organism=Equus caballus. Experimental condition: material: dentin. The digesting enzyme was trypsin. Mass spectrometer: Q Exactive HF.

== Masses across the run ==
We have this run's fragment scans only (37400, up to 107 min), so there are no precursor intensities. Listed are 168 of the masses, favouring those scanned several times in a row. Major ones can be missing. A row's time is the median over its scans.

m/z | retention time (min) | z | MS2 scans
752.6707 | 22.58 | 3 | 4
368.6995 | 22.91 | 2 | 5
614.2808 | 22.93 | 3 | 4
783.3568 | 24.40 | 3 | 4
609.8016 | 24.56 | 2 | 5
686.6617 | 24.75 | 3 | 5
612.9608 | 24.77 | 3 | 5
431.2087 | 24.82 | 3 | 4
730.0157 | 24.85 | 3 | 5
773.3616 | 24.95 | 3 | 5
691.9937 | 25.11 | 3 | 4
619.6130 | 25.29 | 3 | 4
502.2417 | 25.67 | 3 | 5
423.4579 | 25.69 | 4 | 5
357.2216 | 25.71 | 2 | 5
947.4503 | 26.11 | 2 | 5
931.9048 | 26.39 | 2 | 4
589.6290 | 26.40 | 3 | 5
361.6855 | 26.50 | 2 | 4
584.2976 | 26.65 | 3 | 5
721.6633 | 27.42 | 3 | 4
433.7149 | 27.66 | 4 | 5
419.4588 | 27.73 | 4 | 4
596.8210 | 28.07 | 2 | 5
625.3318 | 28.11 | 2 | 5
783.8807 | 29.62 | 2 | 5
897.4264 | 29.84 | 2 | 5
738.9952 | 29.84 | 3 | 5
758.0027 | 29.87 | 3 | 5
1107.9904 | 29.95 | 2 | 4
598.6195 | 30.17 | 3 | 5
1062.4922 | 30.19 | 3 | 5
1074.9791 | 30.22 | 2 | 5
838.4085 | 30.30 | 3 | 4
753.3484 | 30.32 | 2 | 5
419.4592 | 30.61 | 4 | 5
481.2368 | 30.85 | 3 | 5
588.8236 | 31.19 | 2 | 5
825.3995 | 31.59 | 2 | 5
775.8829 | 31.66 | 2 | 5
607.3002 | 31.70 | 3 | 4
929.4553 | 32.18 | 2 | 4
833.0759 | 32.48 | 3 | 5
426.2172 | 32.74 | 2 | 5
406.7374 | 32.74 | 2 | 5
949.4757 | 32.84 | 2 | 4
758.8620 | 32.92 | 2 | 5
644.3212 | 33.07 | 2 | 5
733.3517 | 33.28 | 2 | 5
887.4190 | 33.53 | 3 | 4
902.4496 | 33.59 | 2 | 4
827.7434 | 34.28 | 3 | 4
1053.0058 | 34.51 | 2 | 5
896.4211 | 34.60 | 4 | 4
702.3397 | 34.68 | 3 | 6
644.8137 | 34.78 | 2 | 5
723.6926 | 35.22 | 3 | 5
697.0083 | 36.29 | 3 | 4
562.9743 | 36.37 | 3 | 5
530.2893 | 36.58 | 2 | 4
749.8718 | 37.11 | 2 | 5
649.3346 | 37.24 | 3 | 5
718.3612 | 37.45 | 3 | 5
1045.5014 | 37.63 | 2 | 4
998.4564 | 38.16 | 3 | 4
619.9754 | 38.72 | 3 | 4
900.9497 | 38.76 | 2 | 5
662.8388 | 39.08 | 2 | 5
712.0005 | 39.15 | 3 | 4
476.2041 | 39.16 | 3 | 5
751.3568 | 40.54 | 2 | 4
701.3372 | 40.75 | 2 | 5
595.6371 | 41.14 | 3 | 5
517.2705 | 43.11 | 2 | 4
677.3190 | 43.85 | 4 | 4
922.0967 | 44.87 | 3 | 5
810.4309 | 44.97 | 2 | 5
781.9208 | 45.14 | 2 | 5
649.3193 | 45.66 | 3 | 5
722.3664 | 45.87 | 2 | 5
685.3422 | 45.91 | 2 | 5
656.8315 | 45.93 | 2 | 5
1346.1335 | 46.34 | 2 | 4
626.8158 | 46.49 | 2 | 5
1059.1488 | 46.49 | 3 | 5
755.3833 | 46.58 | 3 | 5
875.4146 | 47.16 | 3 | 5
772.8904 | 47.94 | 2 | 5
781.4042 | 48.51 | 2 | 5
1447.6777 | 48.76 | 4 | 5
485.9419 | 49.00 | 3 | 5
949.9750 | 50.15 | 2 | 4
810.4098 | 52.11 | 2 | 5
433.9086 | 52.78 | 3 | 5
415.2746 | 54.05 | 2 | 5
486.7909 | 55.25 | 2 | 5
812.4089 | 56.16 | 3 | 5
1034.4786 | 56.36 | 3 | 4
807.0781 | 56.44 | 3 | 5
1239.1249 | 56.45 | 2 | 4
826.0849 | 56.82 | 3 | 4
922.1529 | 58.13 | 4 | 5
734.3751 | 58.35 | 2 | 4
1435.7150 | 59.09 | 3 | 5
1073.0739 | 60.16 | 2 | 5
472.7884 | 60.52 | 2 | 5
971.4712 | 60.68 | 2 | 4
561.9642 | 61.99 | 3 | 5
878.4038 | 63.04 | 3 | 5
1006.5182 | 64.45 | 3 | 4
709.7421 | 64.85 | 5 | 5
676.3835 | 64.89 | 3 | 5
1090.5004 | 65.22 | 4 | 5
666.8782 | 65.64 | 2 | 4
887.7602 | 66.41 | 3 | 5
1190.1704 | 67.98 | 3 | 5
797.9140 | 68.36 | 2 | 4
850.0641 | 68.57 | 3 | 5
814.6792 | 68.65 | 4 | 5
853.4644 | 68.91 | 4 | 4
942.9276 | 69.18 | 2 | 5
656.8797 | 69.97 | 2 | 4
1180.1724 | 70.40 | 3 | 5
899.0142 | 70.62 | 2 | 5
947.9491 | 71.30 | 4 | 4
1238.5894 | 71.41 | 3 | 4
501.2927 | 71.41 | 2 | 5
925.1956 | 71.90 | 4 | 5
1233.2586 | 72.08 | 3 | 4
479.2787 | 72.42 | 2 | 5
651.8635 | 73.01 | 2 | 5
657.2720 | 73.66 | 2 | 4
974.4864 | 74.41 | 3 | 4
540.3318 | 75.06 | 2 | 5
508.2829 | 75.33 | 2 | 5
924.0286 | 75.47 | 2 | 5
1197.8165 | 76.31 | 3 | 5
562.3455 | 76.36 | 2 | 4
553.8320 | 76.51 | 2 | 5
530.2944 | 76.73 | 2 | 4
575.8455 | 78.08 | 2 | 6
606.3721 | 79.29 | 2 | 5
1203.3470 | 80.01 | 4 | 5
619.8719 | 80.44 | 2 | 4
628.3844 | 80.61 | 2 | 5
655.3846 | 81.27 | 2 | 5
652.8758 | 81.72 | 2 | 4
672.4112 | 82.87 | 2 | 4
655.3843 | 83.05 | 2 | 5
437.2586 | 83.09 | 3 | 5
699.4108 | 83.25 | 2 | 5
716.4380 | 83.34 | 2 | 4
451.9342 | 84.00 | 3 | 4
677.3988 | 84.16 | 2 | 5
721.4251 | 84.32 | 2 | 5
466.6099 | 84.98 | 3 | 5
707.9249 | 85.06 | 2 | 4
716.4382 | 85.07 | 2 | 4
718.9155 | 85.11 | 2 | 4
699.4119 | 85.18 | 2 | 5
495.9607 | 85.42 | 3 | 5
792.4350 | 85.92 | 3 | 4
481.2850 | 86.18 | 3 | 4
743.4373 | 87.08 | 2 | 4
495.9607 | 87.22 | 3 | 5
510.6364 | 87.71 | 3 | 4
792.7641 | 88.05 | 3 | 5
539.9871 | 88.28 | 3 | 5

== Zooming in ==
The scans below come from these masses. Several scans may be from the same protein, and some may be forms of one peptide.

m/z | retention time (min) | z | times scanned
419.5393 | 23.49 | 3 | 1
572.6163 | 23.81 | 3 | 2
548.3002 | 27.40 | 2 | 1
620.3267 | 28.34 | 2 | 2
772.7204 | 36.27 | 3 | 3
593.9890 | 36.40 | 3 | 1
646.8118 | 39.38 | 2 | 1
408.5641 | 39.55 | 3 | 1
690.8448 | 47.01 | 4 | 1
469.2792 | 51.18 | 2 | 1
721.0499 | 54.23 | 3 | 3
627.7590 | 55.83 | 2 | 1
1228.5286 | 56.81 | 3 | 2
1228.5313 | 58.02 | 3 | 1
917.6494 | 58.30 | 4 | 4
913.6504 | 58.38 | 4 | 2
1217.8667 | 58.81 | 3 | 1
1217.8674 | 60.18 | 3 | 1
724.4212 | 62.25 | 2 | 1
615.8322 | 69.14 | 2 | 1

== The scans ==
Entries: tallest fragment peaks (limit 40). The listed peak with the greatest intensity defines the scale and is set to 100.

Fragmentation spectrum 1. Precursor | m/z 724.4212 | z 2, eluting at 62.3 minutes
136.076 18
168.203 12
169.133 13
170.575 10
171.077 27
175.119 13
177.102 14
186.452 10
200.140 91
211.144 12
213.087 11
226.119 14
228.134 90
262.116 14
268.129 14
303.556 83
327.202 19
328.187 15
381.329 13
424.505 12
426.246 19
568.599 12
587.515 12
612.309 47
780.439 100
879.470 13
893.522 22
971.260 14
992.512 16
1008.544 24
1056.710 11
Peaks accounted for: 175.119 -> y1; 200.140 -> a2; 211.144 -> int(LP); 228.134 -> b2; 327.202 -> b3; 328.187 -> int(VLD); 426.246 -> y4; 780.439 -> y8; 893.522 -> y9; 1008.544 -> y10
Ranking:
#1 NIVLDLPSAVPGPR | 99%
Protein: Sulfhydryl oxidase (QSOX1, A0A9L0RP87)

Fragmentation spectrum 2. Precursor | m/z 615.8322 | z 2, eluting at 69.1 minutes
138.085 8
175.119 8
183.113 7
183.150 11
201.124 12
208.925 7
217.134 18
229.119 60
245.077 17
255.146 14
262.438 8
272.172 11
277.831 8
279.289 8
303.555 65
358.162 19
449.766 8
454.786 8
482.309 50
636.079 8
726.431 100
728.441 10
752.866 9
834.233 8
Peaks accounted for: 175.119 -> y1; 201.124 -> a2; 229.119 -> b2; 245.077 -> int(DE); 255.146 -> y2-NH3; 272.172 -> y2; 358.162 -> b3; 482.309 -> y4; 726.431 -> y6
Ranking:
#1 LDEFPFPLPR | 99%
Protein: Osteomodulin (OMD, F6ZRQ3)

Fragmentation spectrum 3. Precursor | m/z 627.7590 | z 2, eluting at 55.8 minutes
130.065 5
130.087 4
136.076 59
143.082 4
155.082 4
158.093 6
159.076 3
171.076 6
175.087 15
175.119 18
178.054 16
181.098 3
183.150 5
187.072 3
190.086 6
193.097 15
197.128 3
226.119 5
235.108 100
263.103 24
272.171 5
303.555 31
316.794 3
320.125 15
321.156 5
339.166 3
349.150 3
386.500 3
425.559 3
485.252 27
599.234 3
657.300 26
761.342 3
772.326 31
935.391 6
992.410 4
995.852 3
Peaks accounted for: 136.076 -> Imm-Y; 158.093 -> y1-NH3; 175.119 -> y1; 235.108 -> a2; 263.103 -> b2; 320.125 -> b3; 321.156 -> y2-NH3; 485.252 -> y3; 657.300 -> y5; 772.326 -> y6; 935.391 -> y7; 992.410 -> y8
Ranking:
#1 DFGYDGDFYR | 99%
Protein: Collagen type I alpha 2 chain (COL1A2, F6RTI8)

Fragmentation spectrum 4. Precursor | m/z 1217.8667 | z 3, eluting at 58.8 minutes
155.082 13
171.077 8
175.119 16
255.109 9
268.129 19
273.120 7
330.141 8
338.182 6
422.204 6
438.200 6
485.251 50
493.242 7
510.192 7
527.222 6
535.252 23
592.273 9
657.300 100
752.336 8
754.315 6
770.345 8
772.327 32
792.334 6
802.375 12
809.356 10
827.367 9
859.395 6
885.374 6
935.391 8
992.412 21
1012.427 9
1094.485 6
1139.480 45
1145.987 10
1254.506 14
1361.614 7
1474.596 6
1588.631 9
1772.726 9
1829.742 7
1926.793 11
Against scan 3, this peptide measures about 2397.07 Da heavier. The peaks in common include scan 3's y1, y3, y5, y6, y7 and y8.
Peaks accounted for: 155.082 -> int(GP); 171.077 -> int(P[Oxidation]G); 175.119 -> y1; 255.109 -> b3-H2O; 268.129 -> int(GPP[Oxidation]); 273.120 -> b3; 330.141 -> b4; 338.182 -> y2; 422.204 -> int(P[Oxidation]GPPG); 438.200 -> int(P[Oxidation]GPP[Oxidation]G); 485.251 -> y3; 493.242 -> int(PAGPP[Oxidation]G); 527.222 -> b6-H2O; 535.252 -> int(PP[Oxidation]GPP[Oxidation]G); 657.300 -> y5; 752.336 -> b9-H2O; 754.315 -> y6-H2O; 770.345 -> b9; 772.327 -> y6; 809.356 -> b10-H2O; 827.367 -> b10; 935.391 -> y7; 992.412 -> y8; 1012.427 -> y19++; 1094.485 -> b13; 1139.480 -> y9; 1145.987 -> y22++; 1254.506 -> y10; 1361.614 -> b16; 1474.596 -> y12; 1588.631 -> y14; 1772.726 -> y16; 1829.742 -> y17; 1926.793 -> y18
Ranking:
#1 GSQGSQGPAGPP[Oxidation]GPP[Oxidation]GPP[Oxidation]GPPGPSGGGYDFGYDGDFYR | 60%
Protein: Collagen type I alpha 2 chain (COL1A2, F6RTI8), if the peptide is right

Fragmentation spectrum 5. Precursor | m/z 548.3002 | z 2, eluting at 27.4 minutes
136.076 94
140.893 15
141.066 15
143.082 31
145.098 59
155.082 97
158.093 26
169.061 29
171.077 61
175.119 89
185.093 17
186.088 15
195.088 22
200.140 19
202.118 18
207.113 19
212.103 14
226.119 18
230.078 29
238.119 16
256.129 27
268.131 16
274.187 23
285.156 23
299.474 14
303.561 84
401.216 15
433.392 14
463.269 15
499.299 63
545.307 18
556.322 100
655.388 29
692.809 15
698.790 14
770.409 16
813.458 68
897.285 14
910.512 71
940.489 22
Peaks accounted for: 158.093 -> a2; 169.061 -> b2-NH3; 175.119 -> y1; 186.088 -> b2; 226.119 -> int(GPA); 238.119 -> int(PGT-H2O); 256.129 -> int(PGT); 274.187 -> y2; 499.299 -> y5; 556.322 -> y6; 655.388 -> y7; 813.458 -> y9; 910.512 -> y10
Ranking:
#1 GQPGTVGPAGVR | 99%
Protein: Collagen type I alpha 2 chain (COL1A2, F6RTI8)

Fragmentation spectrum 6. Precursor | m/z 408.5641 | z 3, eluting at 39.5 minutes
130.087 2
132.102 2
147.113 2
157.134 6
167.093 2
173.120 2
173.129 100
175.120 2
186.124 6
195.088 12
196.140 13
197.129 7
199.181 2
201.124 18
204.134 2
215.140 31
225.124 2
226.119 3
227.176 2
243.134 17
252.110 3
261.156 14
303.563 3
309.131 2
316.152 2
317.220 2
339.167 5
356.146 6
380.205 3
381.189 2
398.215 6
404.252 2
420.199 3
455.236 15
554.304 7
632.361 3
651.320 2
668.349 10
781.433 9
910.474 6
Peaks accounted for: 130.087 -> y1-NH3; 147.113 -> y1; 167.093 -> int(GH-CO); 173.129 -> a2; 195.088 -> int(GH); 199.181 -> int(LI-CO); 201.124 -> b2; 215.140 -> int(IE-CO); 225.124 -> int(IE-H2O); 227.176 -> int(LI); 243.134 -> int(IE); 252.110 -> int(HN); 261.156 -> y2; 309.131 -> int(GHN); 380.205 -> y3-H2O; 381.189 -> y3-NH3; 398.215 -> y3; 455.236 -> y4; 554.304 -> y5; 651.320 -> y6-NH3; 668.349 -> y6; 781.433 -> y7; 910.474 -> y8
Ranking:
#1 SLIELNVGHNK | 99%
Protein: Osteomodulin (OMD, F6ZRQ3)

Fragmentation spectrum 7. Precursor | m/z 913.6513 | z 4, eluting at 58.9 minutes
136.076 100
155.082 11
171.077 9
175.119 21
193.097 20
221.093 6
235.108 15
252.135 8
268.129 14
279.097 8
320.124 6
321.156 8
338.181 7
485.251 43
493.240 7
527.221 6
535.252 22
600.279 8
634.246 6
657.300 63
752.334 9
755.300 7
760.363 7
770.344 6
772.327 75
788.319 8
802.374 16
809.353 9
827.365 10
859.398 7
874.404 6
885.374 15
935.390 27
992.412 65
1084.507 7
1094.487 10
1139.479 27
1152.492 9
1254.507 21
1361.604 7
Peaks accounted for: 136.076 -> Imm-Y; 155.082 -> int(GP); 171.077 -> int(P[Oxidation]G); 175.119 -> y1; 193.097 -> int(GY-CO); 221.093 -> int(GY); 252.135 -> int(GPP); 268.129 -> int(GPP[Oxidation]); 279.097 -> int(YD); 320.124 -> int(DFG); 321.156 -> y2-NH3; 338.181 -> y2; 485.251 -> y3; 493.240 -> int(PAGPP[Oxidation]G); 527.221 -> b6-H2O; 535.252 -> int(PP[Oxidation]GPP[Oxidation]G); 600.279 -> y4; 657.300 -> y5; 752.334 -> b9-H2O; 755.300 -> y6-NH3; 770.344 -> b9; 772.327 -> y6; 809.353 -> b10-H2O; 827.365 -> b10; 935.390 -> y7; 992.412 -> y8; 1094.487 -> b13; 1139.479 -> y9; 1254.507 -> y10; 1361.604 -> b16
Ranking:
#1 GSQGSQGPAGPP[Oxidation]GPP[Oxidation]GPP[Oxidation]GPPGPSGGGYDFGYDGDFYR | 15%
#2 GSQGSQGPAGPP[Oxidation]GPP[Oxidation]GPPGPP[Oxidation]GPSGGGYDFGYDGDFYR | 15%
Protein: Collagen type I alpha 2 chain (COL1A2, F6RTI8), if the peptide is right

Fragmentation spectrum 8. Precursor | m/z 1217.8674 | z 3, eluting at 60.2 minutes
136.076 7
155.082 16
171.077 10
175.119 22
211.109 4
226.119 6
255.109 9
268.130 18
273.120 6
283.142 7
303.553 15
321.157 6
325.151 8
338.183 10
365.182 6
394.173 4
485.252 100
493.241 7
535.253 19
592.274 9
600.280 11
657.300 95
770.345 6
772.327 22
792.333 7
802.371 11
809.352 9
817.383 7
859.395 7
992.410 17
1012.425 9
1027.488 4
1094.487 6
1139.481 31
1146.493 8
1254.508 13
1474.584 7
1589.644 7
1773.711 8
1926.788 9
Peaks accounted for: 136.076 -> Imm-Y; 155.082 -> int(GP); 171.077 -> int(P[Oxidation]G); 175.119 -> y1; 211.109 -> int(PP[Oxidation]); 226.119 -> int(GPA); 255.109 -> b3-H2O; 268.130 -> int(GPP[Oxidation]); 273.120 -> b3; 283.142 -> int(QGP); 321.157 -> y2-NH3; 325.151 -> int(GPP[Oxidation]G); 338.183 -> y2; 365.182 -> int(PP[Oxidation]GP); 485.252 -> y3; 493.241 -> int(PAGPP[Oxidation]G); 535.253 -> int(PP[Oxidation]GPP[Oxidation]G); 600.280 -> y4; 657.300 -> y5; 770.345 -> b9; 772.327 -> y6; 809.352 -> b10-H2O; 992.410 -> y8; 1012.425 -> y19++; 1094.487 -> b13; 1139.481 -> y9; 1254.508 -> y10; 1474.584 -> y12; 1926.788 -> y18
Ranking:
#1 GSQGSQGPAGPP[Oxidation]GPP[Oxidation]GPP[Oxidation]GPPGPSGGGYDFGYDGDFYR | 25%
Protein: Collagen type I alpha 2 chain (COL1A2, F6RTI8), if the peptide is right

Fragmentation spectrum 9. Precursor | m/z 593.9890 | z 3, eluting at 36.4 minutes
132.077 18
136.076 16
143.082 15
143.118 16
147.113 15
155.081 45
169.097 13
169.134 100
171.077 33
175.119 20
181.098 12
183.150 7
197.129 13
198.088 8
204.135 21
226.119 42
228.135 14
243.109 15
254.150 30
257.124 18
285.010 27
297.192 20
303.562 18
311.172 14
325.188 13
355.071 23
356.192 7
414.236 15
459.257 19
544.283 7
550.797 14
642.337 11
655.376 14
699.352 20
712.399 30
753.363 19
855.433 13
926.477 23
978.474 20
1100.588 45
Peaks accounted for: 147.113 -> y1; 204.135 -> y2; 226.119 -> b3; 228.135 -> int(VGA); 254.150 -> int(GPV); 297.192 -> a4; 311.172 -> int(GPVG); 325.188 -> b4; 459.257 -> y5; 550.797 -> y12++; 655.376 -> y7; 712.399 -> y8; 1100.588 -> y12
Ranking:
#1 AGPVGAVGAPGPHGPVGPTGK | 90%
Protein: Collagen type I alpha 2 chain (COL1A2, F6RTI8)

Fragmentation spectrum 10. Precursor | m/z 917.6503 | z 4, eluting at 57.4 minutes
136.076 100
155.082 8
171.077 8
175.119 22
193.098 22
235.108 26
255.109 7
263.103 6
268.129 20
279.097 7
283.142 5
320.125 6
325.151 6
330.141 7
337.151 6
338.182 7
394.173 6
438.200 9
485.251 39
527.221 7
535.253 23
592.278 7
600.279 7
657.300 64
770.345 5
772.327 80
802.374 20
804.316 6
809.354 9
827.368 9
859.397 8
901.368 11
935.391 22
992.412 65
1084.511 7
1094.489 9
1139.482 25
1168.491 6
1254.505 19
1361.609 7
Peaks accounted for: 136.076 -> Imm-Y; 155.082 -> int(GP); 171.077 -> int(P[Oxidation]G); 175.119 -> y1; 235.108 -> int(DF-CO); 255.109 -> b3-H2O; 263.103 -> int(DF); 268.129 -> int(GPP[Oxidation]); 279.097 -> int(YD); 283.142 -> int(QGP); 320.125 -> int(DFG); 325.151 -> int(GPP[Oxidation]G); 330.141 -> b4; 338.182 -> y2; 438.200 -> int(P[Oxidation]GP[Oxidation]PG); 485.251 -> y3; 527.221 -> b6-H2O; 535.253 -> int(PP[Oxidation]GP[Oxidation]PG); 600.279 -> y4; 657.300 -> y5; 770.345 -> b9; 772.327 -> y6; 809.354 -> b10-H2O; 827.368 -> b10; 935.391 -> y7; 992.412 -> y8; 1094.489 -> b13; 1139.482 -> y9; 1254.505 -> y10; 1361.609 -> b16
Ranking:
#1 GSQGSQGPAGPP[Oxidation]GP[Oxidation]PGPP[Oxidation]GPP[Oxidation]GPSGGGYDFGYDGDFYR | 15%
#2 GSQGSQGPAGPP[Oxidation]GPP[Oxidation]GPP[Oxidation]GP[Oxidation]PGPSGGGYDFGYDGDFYR | 15%
Protein: Collagen type I alpha 2 chain (COL1A2, F6RTI8), if the peptide is right

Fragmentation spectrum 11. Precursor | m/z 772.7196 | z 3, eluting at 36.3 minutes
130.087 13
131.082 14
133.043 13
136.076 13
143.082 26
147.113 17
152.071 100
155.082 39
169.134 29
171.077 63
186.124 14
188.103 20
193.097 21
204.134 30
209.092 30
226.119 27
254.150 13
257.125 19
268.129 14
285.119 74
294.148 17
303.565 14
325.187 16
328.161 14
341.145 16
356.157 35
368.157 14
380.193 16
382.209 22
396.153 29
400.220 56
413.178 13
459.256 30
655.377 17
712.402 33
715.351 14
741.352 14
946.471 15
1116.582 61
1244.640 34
Peaks accounted for: 130.087 -> y1-NH3; 136.076 -> Imm-Y; 147.113 -> y1; 186.124 -> y2-H2O; 193.097 -> a2; 204.134 -> y2; 254.150 -> int(GPV); 268.129 -> int(P[Oxidation]GP); 285.119 -> int(P[Oxidation]GN); 356.157 -> int(P[Oxidation]GNA); 413.178 -> int(P[Oxidation]GNAG); 459.256 -> y5; 655.377 -> y7; 712.402 -> y8; 1116.582 -> y12; 1244.640 -> y14
Ranking:
#1 GYP[Oxidation]GNAGP[Oxidation]VGAVGAP[Oxidation]GPHGPVGPTGK | 30%
Protein: Collagen type I alpha 2 chain (COL1A2, F6RTI8), if the peptide is right

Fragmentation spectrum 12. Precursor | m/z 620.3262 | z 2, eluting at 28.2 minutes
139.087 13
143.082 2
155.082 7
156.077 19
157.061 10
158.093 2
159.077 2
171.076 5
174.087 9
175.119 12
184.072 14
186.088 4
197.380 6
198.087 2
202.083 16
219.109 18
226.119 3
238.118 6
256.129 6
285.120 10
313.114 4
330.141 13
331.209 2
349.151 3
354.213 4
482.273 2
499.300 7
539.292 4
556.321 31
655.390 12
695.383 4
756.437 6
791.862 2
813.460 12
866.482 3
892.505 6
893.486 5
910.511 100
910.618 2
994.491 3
Relative to scan 5, this peptide measures about 144.05 Da heavier. Recurring here: that scan's y1, y5, y6, y7, y9 and y10. Moved by the same mass: that scan's b2 to 330.141 (b3 here).
Peaks accounted for: 155.082 -> int(PG); 158.093 -> y1-NH3; 159.077 -> int(GT); 174.087 -> a2; 175.119 -> y1; 184.072 -> b2-H2O; 186.088 -> int(GQ); 202.083 -> b2; 226.119 -> int(QP); 238.118 -> int(PGT-H2O); 256.129 -> int(PGT); 313.114 -> b3-NH3; 330.141 -> b3; 331.209 -> y3; 482.273 -> y5-NH3; 499.300 -> y5; 539.292 -> y6-NH3; 556.321 -> y6; 655.390 -> y7; 756.437 -> y8; 813.460 -> y9; 892.505 -> y10-H2O; 893.486 -> y10-NH3; 910.511 -> y10
Ranking:
#1 [Carbamidomethyl]-SGQPGTVGPAGVR | 75%
Protein: Collagen type I alpha 2 chain (COL1A2, F6RTI8), if the peptide is right

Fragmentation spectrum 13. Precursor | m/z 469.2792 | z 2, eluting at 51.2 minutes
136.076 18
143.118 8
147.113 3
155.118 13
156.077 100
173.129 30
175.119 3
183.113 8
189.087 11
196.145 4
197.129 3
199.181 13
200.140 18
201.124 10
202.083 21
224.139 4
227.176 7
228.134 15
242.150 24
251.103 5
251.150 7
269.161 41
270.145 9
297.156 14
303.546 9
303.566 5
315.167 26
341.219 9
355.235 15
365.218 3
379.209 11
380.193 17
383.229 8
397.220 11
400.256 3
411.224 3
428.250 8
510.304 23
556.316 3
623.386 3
Peaks accounted for: 156.077 -> y1; 173.129 -> a2; 183.113 -> b2-H2O; 199.181 -> int(LL-CO); 200.140 -> int(NL-CO); 201.124 -> b2; 202.083 -> int(SN); 227.176 -> int(LL); 228.134 -> int(NL); 242.150 -> int(LQ); 251.150 -> y2-H2O; 269.161 -> y2; 297.156 -> b3-H2O; 315.167 -> b3; 341.219 -> int(NLL); 355.235 -> int(LLQ); 379.209 -> y3-H2O; 380.193 -> y3-NH3; 397.220 -> y3; 400.256 -> a4; 411.224 -> b4-NH3; 428.250 -> b4; 510.304 -> y4; 623.386 -> y5
Ranking:
#1 LSNLLQLH | 99%
Protein: Osteomodulin (OMD, F6ZRQ3)

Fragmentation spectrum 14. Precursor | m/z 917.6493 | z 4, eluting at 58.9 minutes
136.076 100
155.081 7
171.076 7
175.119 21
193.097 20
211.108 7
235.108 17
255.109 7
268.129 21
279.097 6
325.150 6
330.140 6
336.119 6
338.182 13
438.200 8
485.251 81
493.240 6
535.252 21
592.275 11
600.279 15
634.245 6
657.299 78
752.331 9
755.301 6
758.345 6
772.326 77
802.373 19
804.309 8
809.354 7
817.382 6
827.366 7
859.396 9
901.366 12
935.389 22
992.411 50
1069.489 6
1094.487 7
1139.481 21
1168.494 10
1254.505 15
Peaks accounted for: 136.076 -> Imm-Y; 155.081 -> int(GP); 171.076 -> int(P[Oxidation]G); 175.119 -> y1; 211.108 -> int(PP[Oxidation]); 255.109 -> b3-H2O; 268.129 -> int(GPP[Oxidation]); 279.097 -> int(YD); 325.150 -> int(GPP[Oxidation]G); 330.140 -> b4; 336.119 -> int(GYD); 338.182 -> y2; 438.200 -> int(P[Oxidation]GP[Oxidation]PG); 485.251 -> y3; 493.240 -> int(PAGPP[Oxidation]G); 535.252 -> int(PP[Oxidation]GP[Oxidation]PG); 600.279 -> y4; 657.299 -> y5; 752.331 -> b9-H2O; 755.301 -> y6-NH3; 772.326 -> y6; 809.354 -> b10-H2O; 827.366 -> b10; 935.389 -> y7; 992.411 -> y8; 1094.487 -> b13; 1139.481 -> y9; 1254.505 -> y10
Ranking:
#1 GSQGSQGPAGPP[Oxidation]GP[Oxidation]PGP[Oxidation]PGPP[Oxidation]GPSGGGYDFGYDGDFYR | 5%
#2 GSQGSQGPAGP[Oxidation]PGP[Oxidation]P[Oxidation]GPPGPP[Oxidation]GPSGGGYDFGYDGDFYR | 5%
#3 GSQGSQGPAGP[Oxidation]PGP[Oxidation]PGPP[Oxidation]GPP[Oxidation]GPSGGGYDFGYDGDFYR | 5%
#4 GSQGSQGPAGP[Oxidation]PGPP[Oxidation]GP[Oxidation]PGPP[Oxidation]GPSGGGYDFGYDGDFYR | 5%
Protein: Collagen type I alpha 2 chain (COL1A2, F6RTI8), if the peptide is right

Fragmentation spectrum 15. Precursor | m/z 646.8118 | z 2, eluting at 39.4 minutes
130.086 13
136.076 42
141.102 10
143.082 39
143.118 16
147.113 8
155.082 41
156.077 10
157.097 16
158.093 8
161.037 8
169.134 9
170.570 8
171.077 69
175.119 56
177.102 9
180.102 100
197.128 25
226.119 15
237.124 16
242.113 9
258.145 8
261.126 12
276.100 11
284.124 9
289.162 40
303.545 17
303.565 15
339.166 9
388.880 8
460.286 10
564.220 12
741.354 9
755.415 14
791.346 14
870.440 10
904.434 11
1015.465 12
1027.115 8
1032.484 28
Peaks accounted for: 158.093 -> y1-NH3; 175.119 -> y1; 197.128 -> b2-CH4SO; 261.126 -> b2; 289.162 -> y2; 564.220 -> y4; 791.346 -> y6; 904.434 -> y7; 1015.465 -> y8-NH3; 1032.484 -> y8
Ranking:
#1 LM[Oxidation]QLNLC[Carbamidomethyl]N[Deamidated]NR | 90%
#2 LM[Oxidation]QLNLC[Carbamidomethyl]NN[Deamidated]R | 10%
Protein: Osteomodulin (OMD, F6ZRQ3)

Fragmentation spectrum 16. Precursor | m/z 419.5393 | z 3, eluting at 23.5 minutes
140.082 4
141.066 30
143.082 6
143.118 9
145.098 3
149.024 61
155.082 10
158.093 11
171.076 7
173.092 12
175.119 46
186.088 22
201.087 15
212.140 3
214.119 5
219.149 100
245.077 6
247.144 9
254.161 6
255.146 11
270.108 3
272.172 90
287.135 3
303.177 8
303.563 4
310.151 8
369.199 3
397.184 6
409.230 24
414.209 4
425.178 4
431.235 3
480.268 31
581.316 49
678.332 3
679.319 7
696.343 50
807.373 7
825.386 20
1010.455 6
Peaks accounted for: 145.098 -> int(TA-CO); 155.082 -> int(TA-H2O); 158.093 -> y1-NH3; 173.092 -> int(TA); 175.119 -> y1; 186.088 -> int(GGA); 201.087 -> int(AE); 214.119 -> int(VGG); 219.149 -> a2; 245.077 -> int(EN[Deamidated]); 247.144 -> b2; 254.161 -> y2-H2O; 255.146 -> y2-NH3; 272.172 -> y2; 310.151 -> int(TAH); 409.230 -> y3; 414.209 -> b5-H2O; 425.178 -> int(N[Deamidated]TAH); 480.268 -> y4; 581.316 -> y5; 678.332 -> y6-H2O; 679.319 -> y6-NH3; 696.343 -> y6; 807.373 -> y7-H2O; 825.386 -> y7
Ranking:
#1 FVGGAEN[Deamidated]TAHPR | 99%
Protein: Insulin-like growth factor-binding protein 5 (IGFBP5, F7ALY5)

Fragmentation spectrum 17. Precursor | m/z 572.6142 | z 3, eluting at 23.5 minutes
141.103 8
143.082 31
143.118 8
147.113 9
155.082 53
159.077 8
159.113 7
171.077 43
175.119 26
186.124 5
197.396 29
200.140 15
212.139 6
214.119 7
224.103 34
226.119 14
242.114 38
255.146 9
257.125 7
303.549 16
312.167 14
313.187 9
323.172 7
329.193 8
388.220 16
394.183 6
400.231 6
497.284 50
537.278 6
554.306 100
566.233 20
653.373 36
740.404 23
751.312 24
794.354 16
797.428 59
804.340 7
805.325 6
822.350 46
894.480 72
Peaks accounted for: 155.082 -> int(PG); 175.119 -> y1; 224.103 -> int(PGS-H2O); 226.119 -> int(GAP); 242.114 -> int(PGS); 255.146 -> y2-NH3; 257.125 -> b3; 312.167 -> y3-NH3; 323.172 -> int(PAGP); 329.193 -> y3; 394.183 -> b4; 400.231 -> y4; 497.284 -> y5; 537.278 -> y6-NH3; 554.306 -> y6; 566.233 -> b6; 653.373 -> y7; 740.404 -> y8; 751.312 -> b8; 794.354 -> a9; 797.428 -> y9; 804.340 -> b9-H2O; 805.325 -> b9-NH3; 822.350 -> b9; 894.480 -> y10
Ranking:
#1 AGQHGDQGAPGSVGPAGPR | 99%
Protein: Collagen type I alpha 2 chain (COL1A2, F6RTI8)

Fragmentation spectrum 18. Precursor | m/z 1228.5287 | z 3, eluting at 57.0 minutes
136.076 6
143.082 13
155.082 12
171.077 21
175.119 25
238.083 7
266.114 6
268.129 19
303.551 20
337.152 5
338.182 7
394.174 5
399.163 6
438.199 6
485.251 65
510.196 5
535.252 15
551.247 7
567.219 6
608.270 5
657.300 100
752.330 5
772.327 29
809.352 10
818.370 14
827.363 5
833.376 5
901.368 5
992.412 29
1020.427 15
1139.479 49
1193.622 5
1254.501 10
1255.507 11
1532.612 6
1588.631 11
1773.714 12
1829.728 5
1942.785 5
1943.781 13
Peaks accounted for: 136.076 -> Imm-Y; 143.082 -> int(GP[Oxidation]-CO); 155.082 -> int(GP); 171.077 -> int(GP[Oxidation]); 175.119 -> y1; 268.129 -> int(P[Oxidation]GP); 338.182 -> y2; 399.163 -> b5-H2O; 438.199 -> int(P[Oxidation]GPP[Oxidation]G); 485.251 -> y3; 535.252 -> int(P[Oxidation]GPP[Oxidation]GP); 551.247 -> int(P[Oxidation]P[Oxidation]GPP[Oxidation]G); 657.300 -> y5; 752.330 -> b9-H2O; 772.327 -> y6; 809.352 -> b10-H2O; 827.363 -> b10; 992.412 -> y8; 1020.427 -> y19++; 1139.479 -> y9; 1254.501 -> y10; 1255.507 -> y10 isotope; 1588.631 -> y14; 1829.728 -> y17; 1942.785 -> y18
Ranking:
#1 GSQGSQGPAGP[Oxidation]P[Oxidation]GPP[Oxidation]GPP[Oxidation]GPP[Oxidation]GPSGGGYDFGYDGDFYR | 15%
#2 GSQGSQGPAGPP[Oxidation]GP[Oxidation]P[Oxidation]GPP[Oxidation]GPP[Oxidation]GPSGGGYDFGYDGDFYR | 15%
Protein: Collagen type I alpha 2 chain (COL1A2, F6RTI8), if the peptide is right

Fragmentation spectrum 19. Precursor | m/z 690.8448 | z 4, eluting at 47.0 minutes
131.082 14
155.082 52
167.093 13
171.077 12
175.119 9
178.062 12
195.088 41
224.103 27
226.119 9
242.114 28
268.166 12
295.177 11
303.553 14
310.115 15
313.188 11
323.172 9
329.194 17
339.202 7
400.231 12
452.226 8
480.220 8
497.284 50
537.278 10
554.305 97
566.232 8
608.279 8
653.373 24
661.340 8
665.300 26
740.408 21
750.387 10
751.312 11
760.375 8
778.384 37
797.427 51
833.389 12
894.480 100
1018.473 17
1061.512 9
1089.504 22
Against scan 17, this peptide measures about 1044.53 Da heavier. The peaks in common include that scan's y3, y4, y5, y6, y7, y8, y9 and y10.
Peaks accounted for: 155.082 -> int(PG); 167.093 -> a2; 175.119 -> y1; 195.088 -> b2; 224.103 -> int(PGS-H2O); 226.119 -> int(GAP); 242.114 -> int(PGS); 268.166 -> int(GLP); 310.115 -> b3; 323.172 -> int(PAGP); 329.194 -> y3; 339.202 -> int(PGLA); 400.231 -> y4; 452.226 -> a5; 480.220 -> b5; 497.284 -> y5; 537.278 -> y6-NH3; 554.305 -> y6; 608.279 -> b6; 653.373 -> y7; 665.300 -> b7; 740.408 -> y8; 750.387 -> a8; 760.375 -> b8-H2O; 778.384 -> b8; 797.427 -> y9; 894.480 -> y10
Ranking:
#1 GHN[Deamidated]GLQGLPGLAGQHGDQGAPGSVGPAGPR | 98%
Protein: Collagen type I alpha 2 chain (COL1A2, F6RTI8)

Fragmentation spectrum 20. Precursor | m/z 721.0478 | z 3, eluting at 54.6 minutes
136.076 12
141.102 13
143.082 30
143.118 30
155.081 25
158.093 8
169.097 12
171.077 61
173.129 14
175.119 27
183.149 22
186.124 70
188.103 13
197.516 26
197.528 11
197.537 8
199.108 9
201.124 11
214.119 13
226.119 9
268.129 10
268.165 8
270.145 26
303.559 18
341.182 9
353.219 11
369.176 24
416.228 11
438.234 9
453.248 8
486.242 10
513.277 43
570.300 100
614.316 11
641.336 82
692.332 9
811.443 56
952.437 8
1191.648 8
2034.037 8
Peaks accounted for: 143.082 -> int(P[Oxidation]G-CO); 143.118 -> a2; 155.081 -> int(GP); 158.093 -> y1-NH3; 171.077 -> int(P[Oxidation]G); 173.129 -> int(SL-CO); 175.119 -> y1; 201.124 -> int(SL); 226.119 -> int(AGP); 268.129 -> int(GPP[Oxidation]); 270.145 -> int(P[Oxidation]GV); 341.182 -> b4; 416.228 -> y4; 513.277 -> y5; 570.300 -> y6; 641.336 -> y7; 811.443 -> y9
Ranking:
#1 GLP[Oxidation]GVAGSLGEP[Oxidation]GP[Oxidation]LGIAGPP[Oxidation]GAR | 30%
Protein: Collagen type I alpha 2 chain (COL1A2, F6RTI8), if the peptide is right

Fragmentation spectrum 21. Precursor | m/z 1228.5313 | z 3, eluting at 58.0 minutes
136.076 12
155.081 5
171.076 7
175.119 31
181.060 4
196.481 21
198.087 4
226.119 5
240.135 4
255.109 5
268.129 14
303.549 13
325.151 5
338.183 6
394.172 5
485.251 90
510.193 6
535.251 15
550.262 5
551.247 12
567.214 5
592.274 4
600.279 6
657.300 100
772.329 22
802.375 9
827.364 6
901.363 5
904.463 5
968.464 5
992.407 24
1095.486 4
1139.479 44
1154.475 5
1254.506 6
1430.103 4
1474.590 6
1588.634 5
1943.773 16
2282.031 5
Peaks accounted for: 136.076 -> Imm-Y; 155.081 -> int(GP); 171.076 -> int(GP[Oxidation]); 175.119 -> y1; 226.119 -> int(GPA); 255.109 -> b3-H2O; 268.129 -> int(P[Oxidation]GP); 325.151 -> int(GPP[Oxidation]G); 338.183 -> y2; 485.251 -> y3; 535.251 -> int(P[Oxidation]GPP[Oxidation]GP); 551.247 -> int(P[Oxidation]P[Oxidation]GPP[Oxidation]G); 600.279 -> y4; 657.300 -> y5; 772.329 -> y6; 827.364 -> b10; 992.407 -> y8; 1139.479 -> y9; 1254.506 -> y10; 1474.590 -> y12; 1588.634 -> y14
Ranking:
#1 GSQGSQGPAGP[Oxidation]P[Oxidation]GPP[Oxidation]GPP[Oxidation]GPP[Oxidation]GPSGGGYDFGYDGDFYR | 15%
#2 GSQGSQGPAGPP[Oxidation]GP[Oxidation]P[Oxidation]GPP[Oxidation]GPP[Oxidation]GPSGGGYDFGYDGDFYR | 15%
Protein: Collagen type I alpha 2 chain (COL1A2, F6RTI8), if the peptide is right

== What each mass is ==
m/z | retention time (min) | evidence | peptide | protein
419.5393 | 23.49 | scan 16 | FVGGAEN[Deamidated]TAHPR | IGFBP5
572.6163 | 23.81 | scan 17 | AGQHGDQGAPGSVGPAGPR | COL1A2
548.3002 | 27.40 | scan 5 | GQPGTVGPAGVR | COL1A2
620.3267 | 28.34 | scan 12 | [Carbamidomethyl]-SGQPGTVGPAGVR (uncertain) | COL1A2, if the peptide is right
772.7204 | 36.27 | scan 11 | GYP[Oxidation]GNAGP[Oxidation]VGAVGAP[Oxidation]GPHGPVGPTGK (only a guess) | COL1A2, if the peptide is right
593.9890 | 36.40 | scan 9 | AGPVGAVGAPGPHGPVGPTGK | COL1A2
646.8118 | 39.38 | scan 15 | LM[Oxidation]QLNLC[Carbamidomethyl]N[Deamidated]NR (site uncertain) | OMD
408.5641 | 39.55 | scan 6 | SLIELNVGHNK | OMD
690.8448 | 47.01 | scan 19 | GHN[Deamidated]GLQGLPGLAGQHGDQGAPGSVGPAGPR | COL1A2
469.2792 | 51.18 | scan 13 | LSNLLQLH | OMD
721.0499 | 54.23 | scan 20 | GLP[Oxidation]GVAGSLGEP[Oxidation]GP[Oxidation]LGIAGPP[Oxidation]GAR (only a guess) | COL1A2, if the peptide is right
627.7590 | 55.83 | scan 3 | DFGYDGDFYR | COL1A2
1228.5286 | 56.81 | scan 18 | GSQGSQGPAGP[Oxidation]P[Oxidation]GPP[Oxidation]GPP[Oxidation]GPP[Oxidation]GPSGGGYDFGYDGDFYR (only a guess) | COL1A2, if the peptide is right
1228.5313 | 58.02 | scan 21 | GSQGSQGPAGP[Oxidation]P[Oxidation]GPP[Oxidation]GPP[Oxidation]GPP[Oxidation]GPSGGGYDFGYDGDFYR (only a guess) | COL1A2, if the peptide is right
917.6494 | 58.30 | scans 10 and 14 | GSQGSQGPAGPP[Oxidation]GP[Oxidation]PGPP[Oxidation]GPP[Oxidation]GPSGGGYDFGYDGDFYR (only a guess) | COL1A2, if the peptide is right
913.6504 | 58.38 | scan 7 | GSQGSQGPAGPP[Oxidation]GPP[Oxidation]GPP[Oxidation]GPPGPSGGGYDFGYDGDFYR (only a guess) | COL1A2, if the peptide is right
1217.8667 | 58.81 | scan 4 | GSQGSQGPAGPP[Oxidation]GPP[Oxidation]GPP[Oxidation]GPPGPSGGGYDFGYDGDFYR (uncertain) | COL1A2, if the peptide is right
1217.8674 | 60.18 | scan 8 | GSQGSQGPAGPP[Oxidation]GPP[Oxidation]GPP[Oxidation]GPPGPSGGGYDFGYDGDFYR (only a guess) | COL1A2, if the peptide is right
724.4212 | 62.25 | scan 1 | NIVLDLPSAVPGPR | QSOX1
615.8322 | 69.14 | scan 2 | LDEFPFPLPR | OMD

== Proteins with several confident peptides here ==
- Scans 2, 6, 13 and 15: 4 peptides of Osteomodulin (OMD, F6ZRQ3). These scans cover residues 140-147, 153-162, 214-223 and 281-291 of its 422 residues.
- Scans 3, 5, 9, 17 and 19: 5 peptides of Collagen type I alpha 2 chain (COL1A2, F6RTI8). These scans cover residues 952-972, 1022-1051, 1067-1078 and 1107-1116 of its 1364 residues. Scans 4, 7, 8, 10, 11, 12, 14, 18, 20 and 21 may belong here too.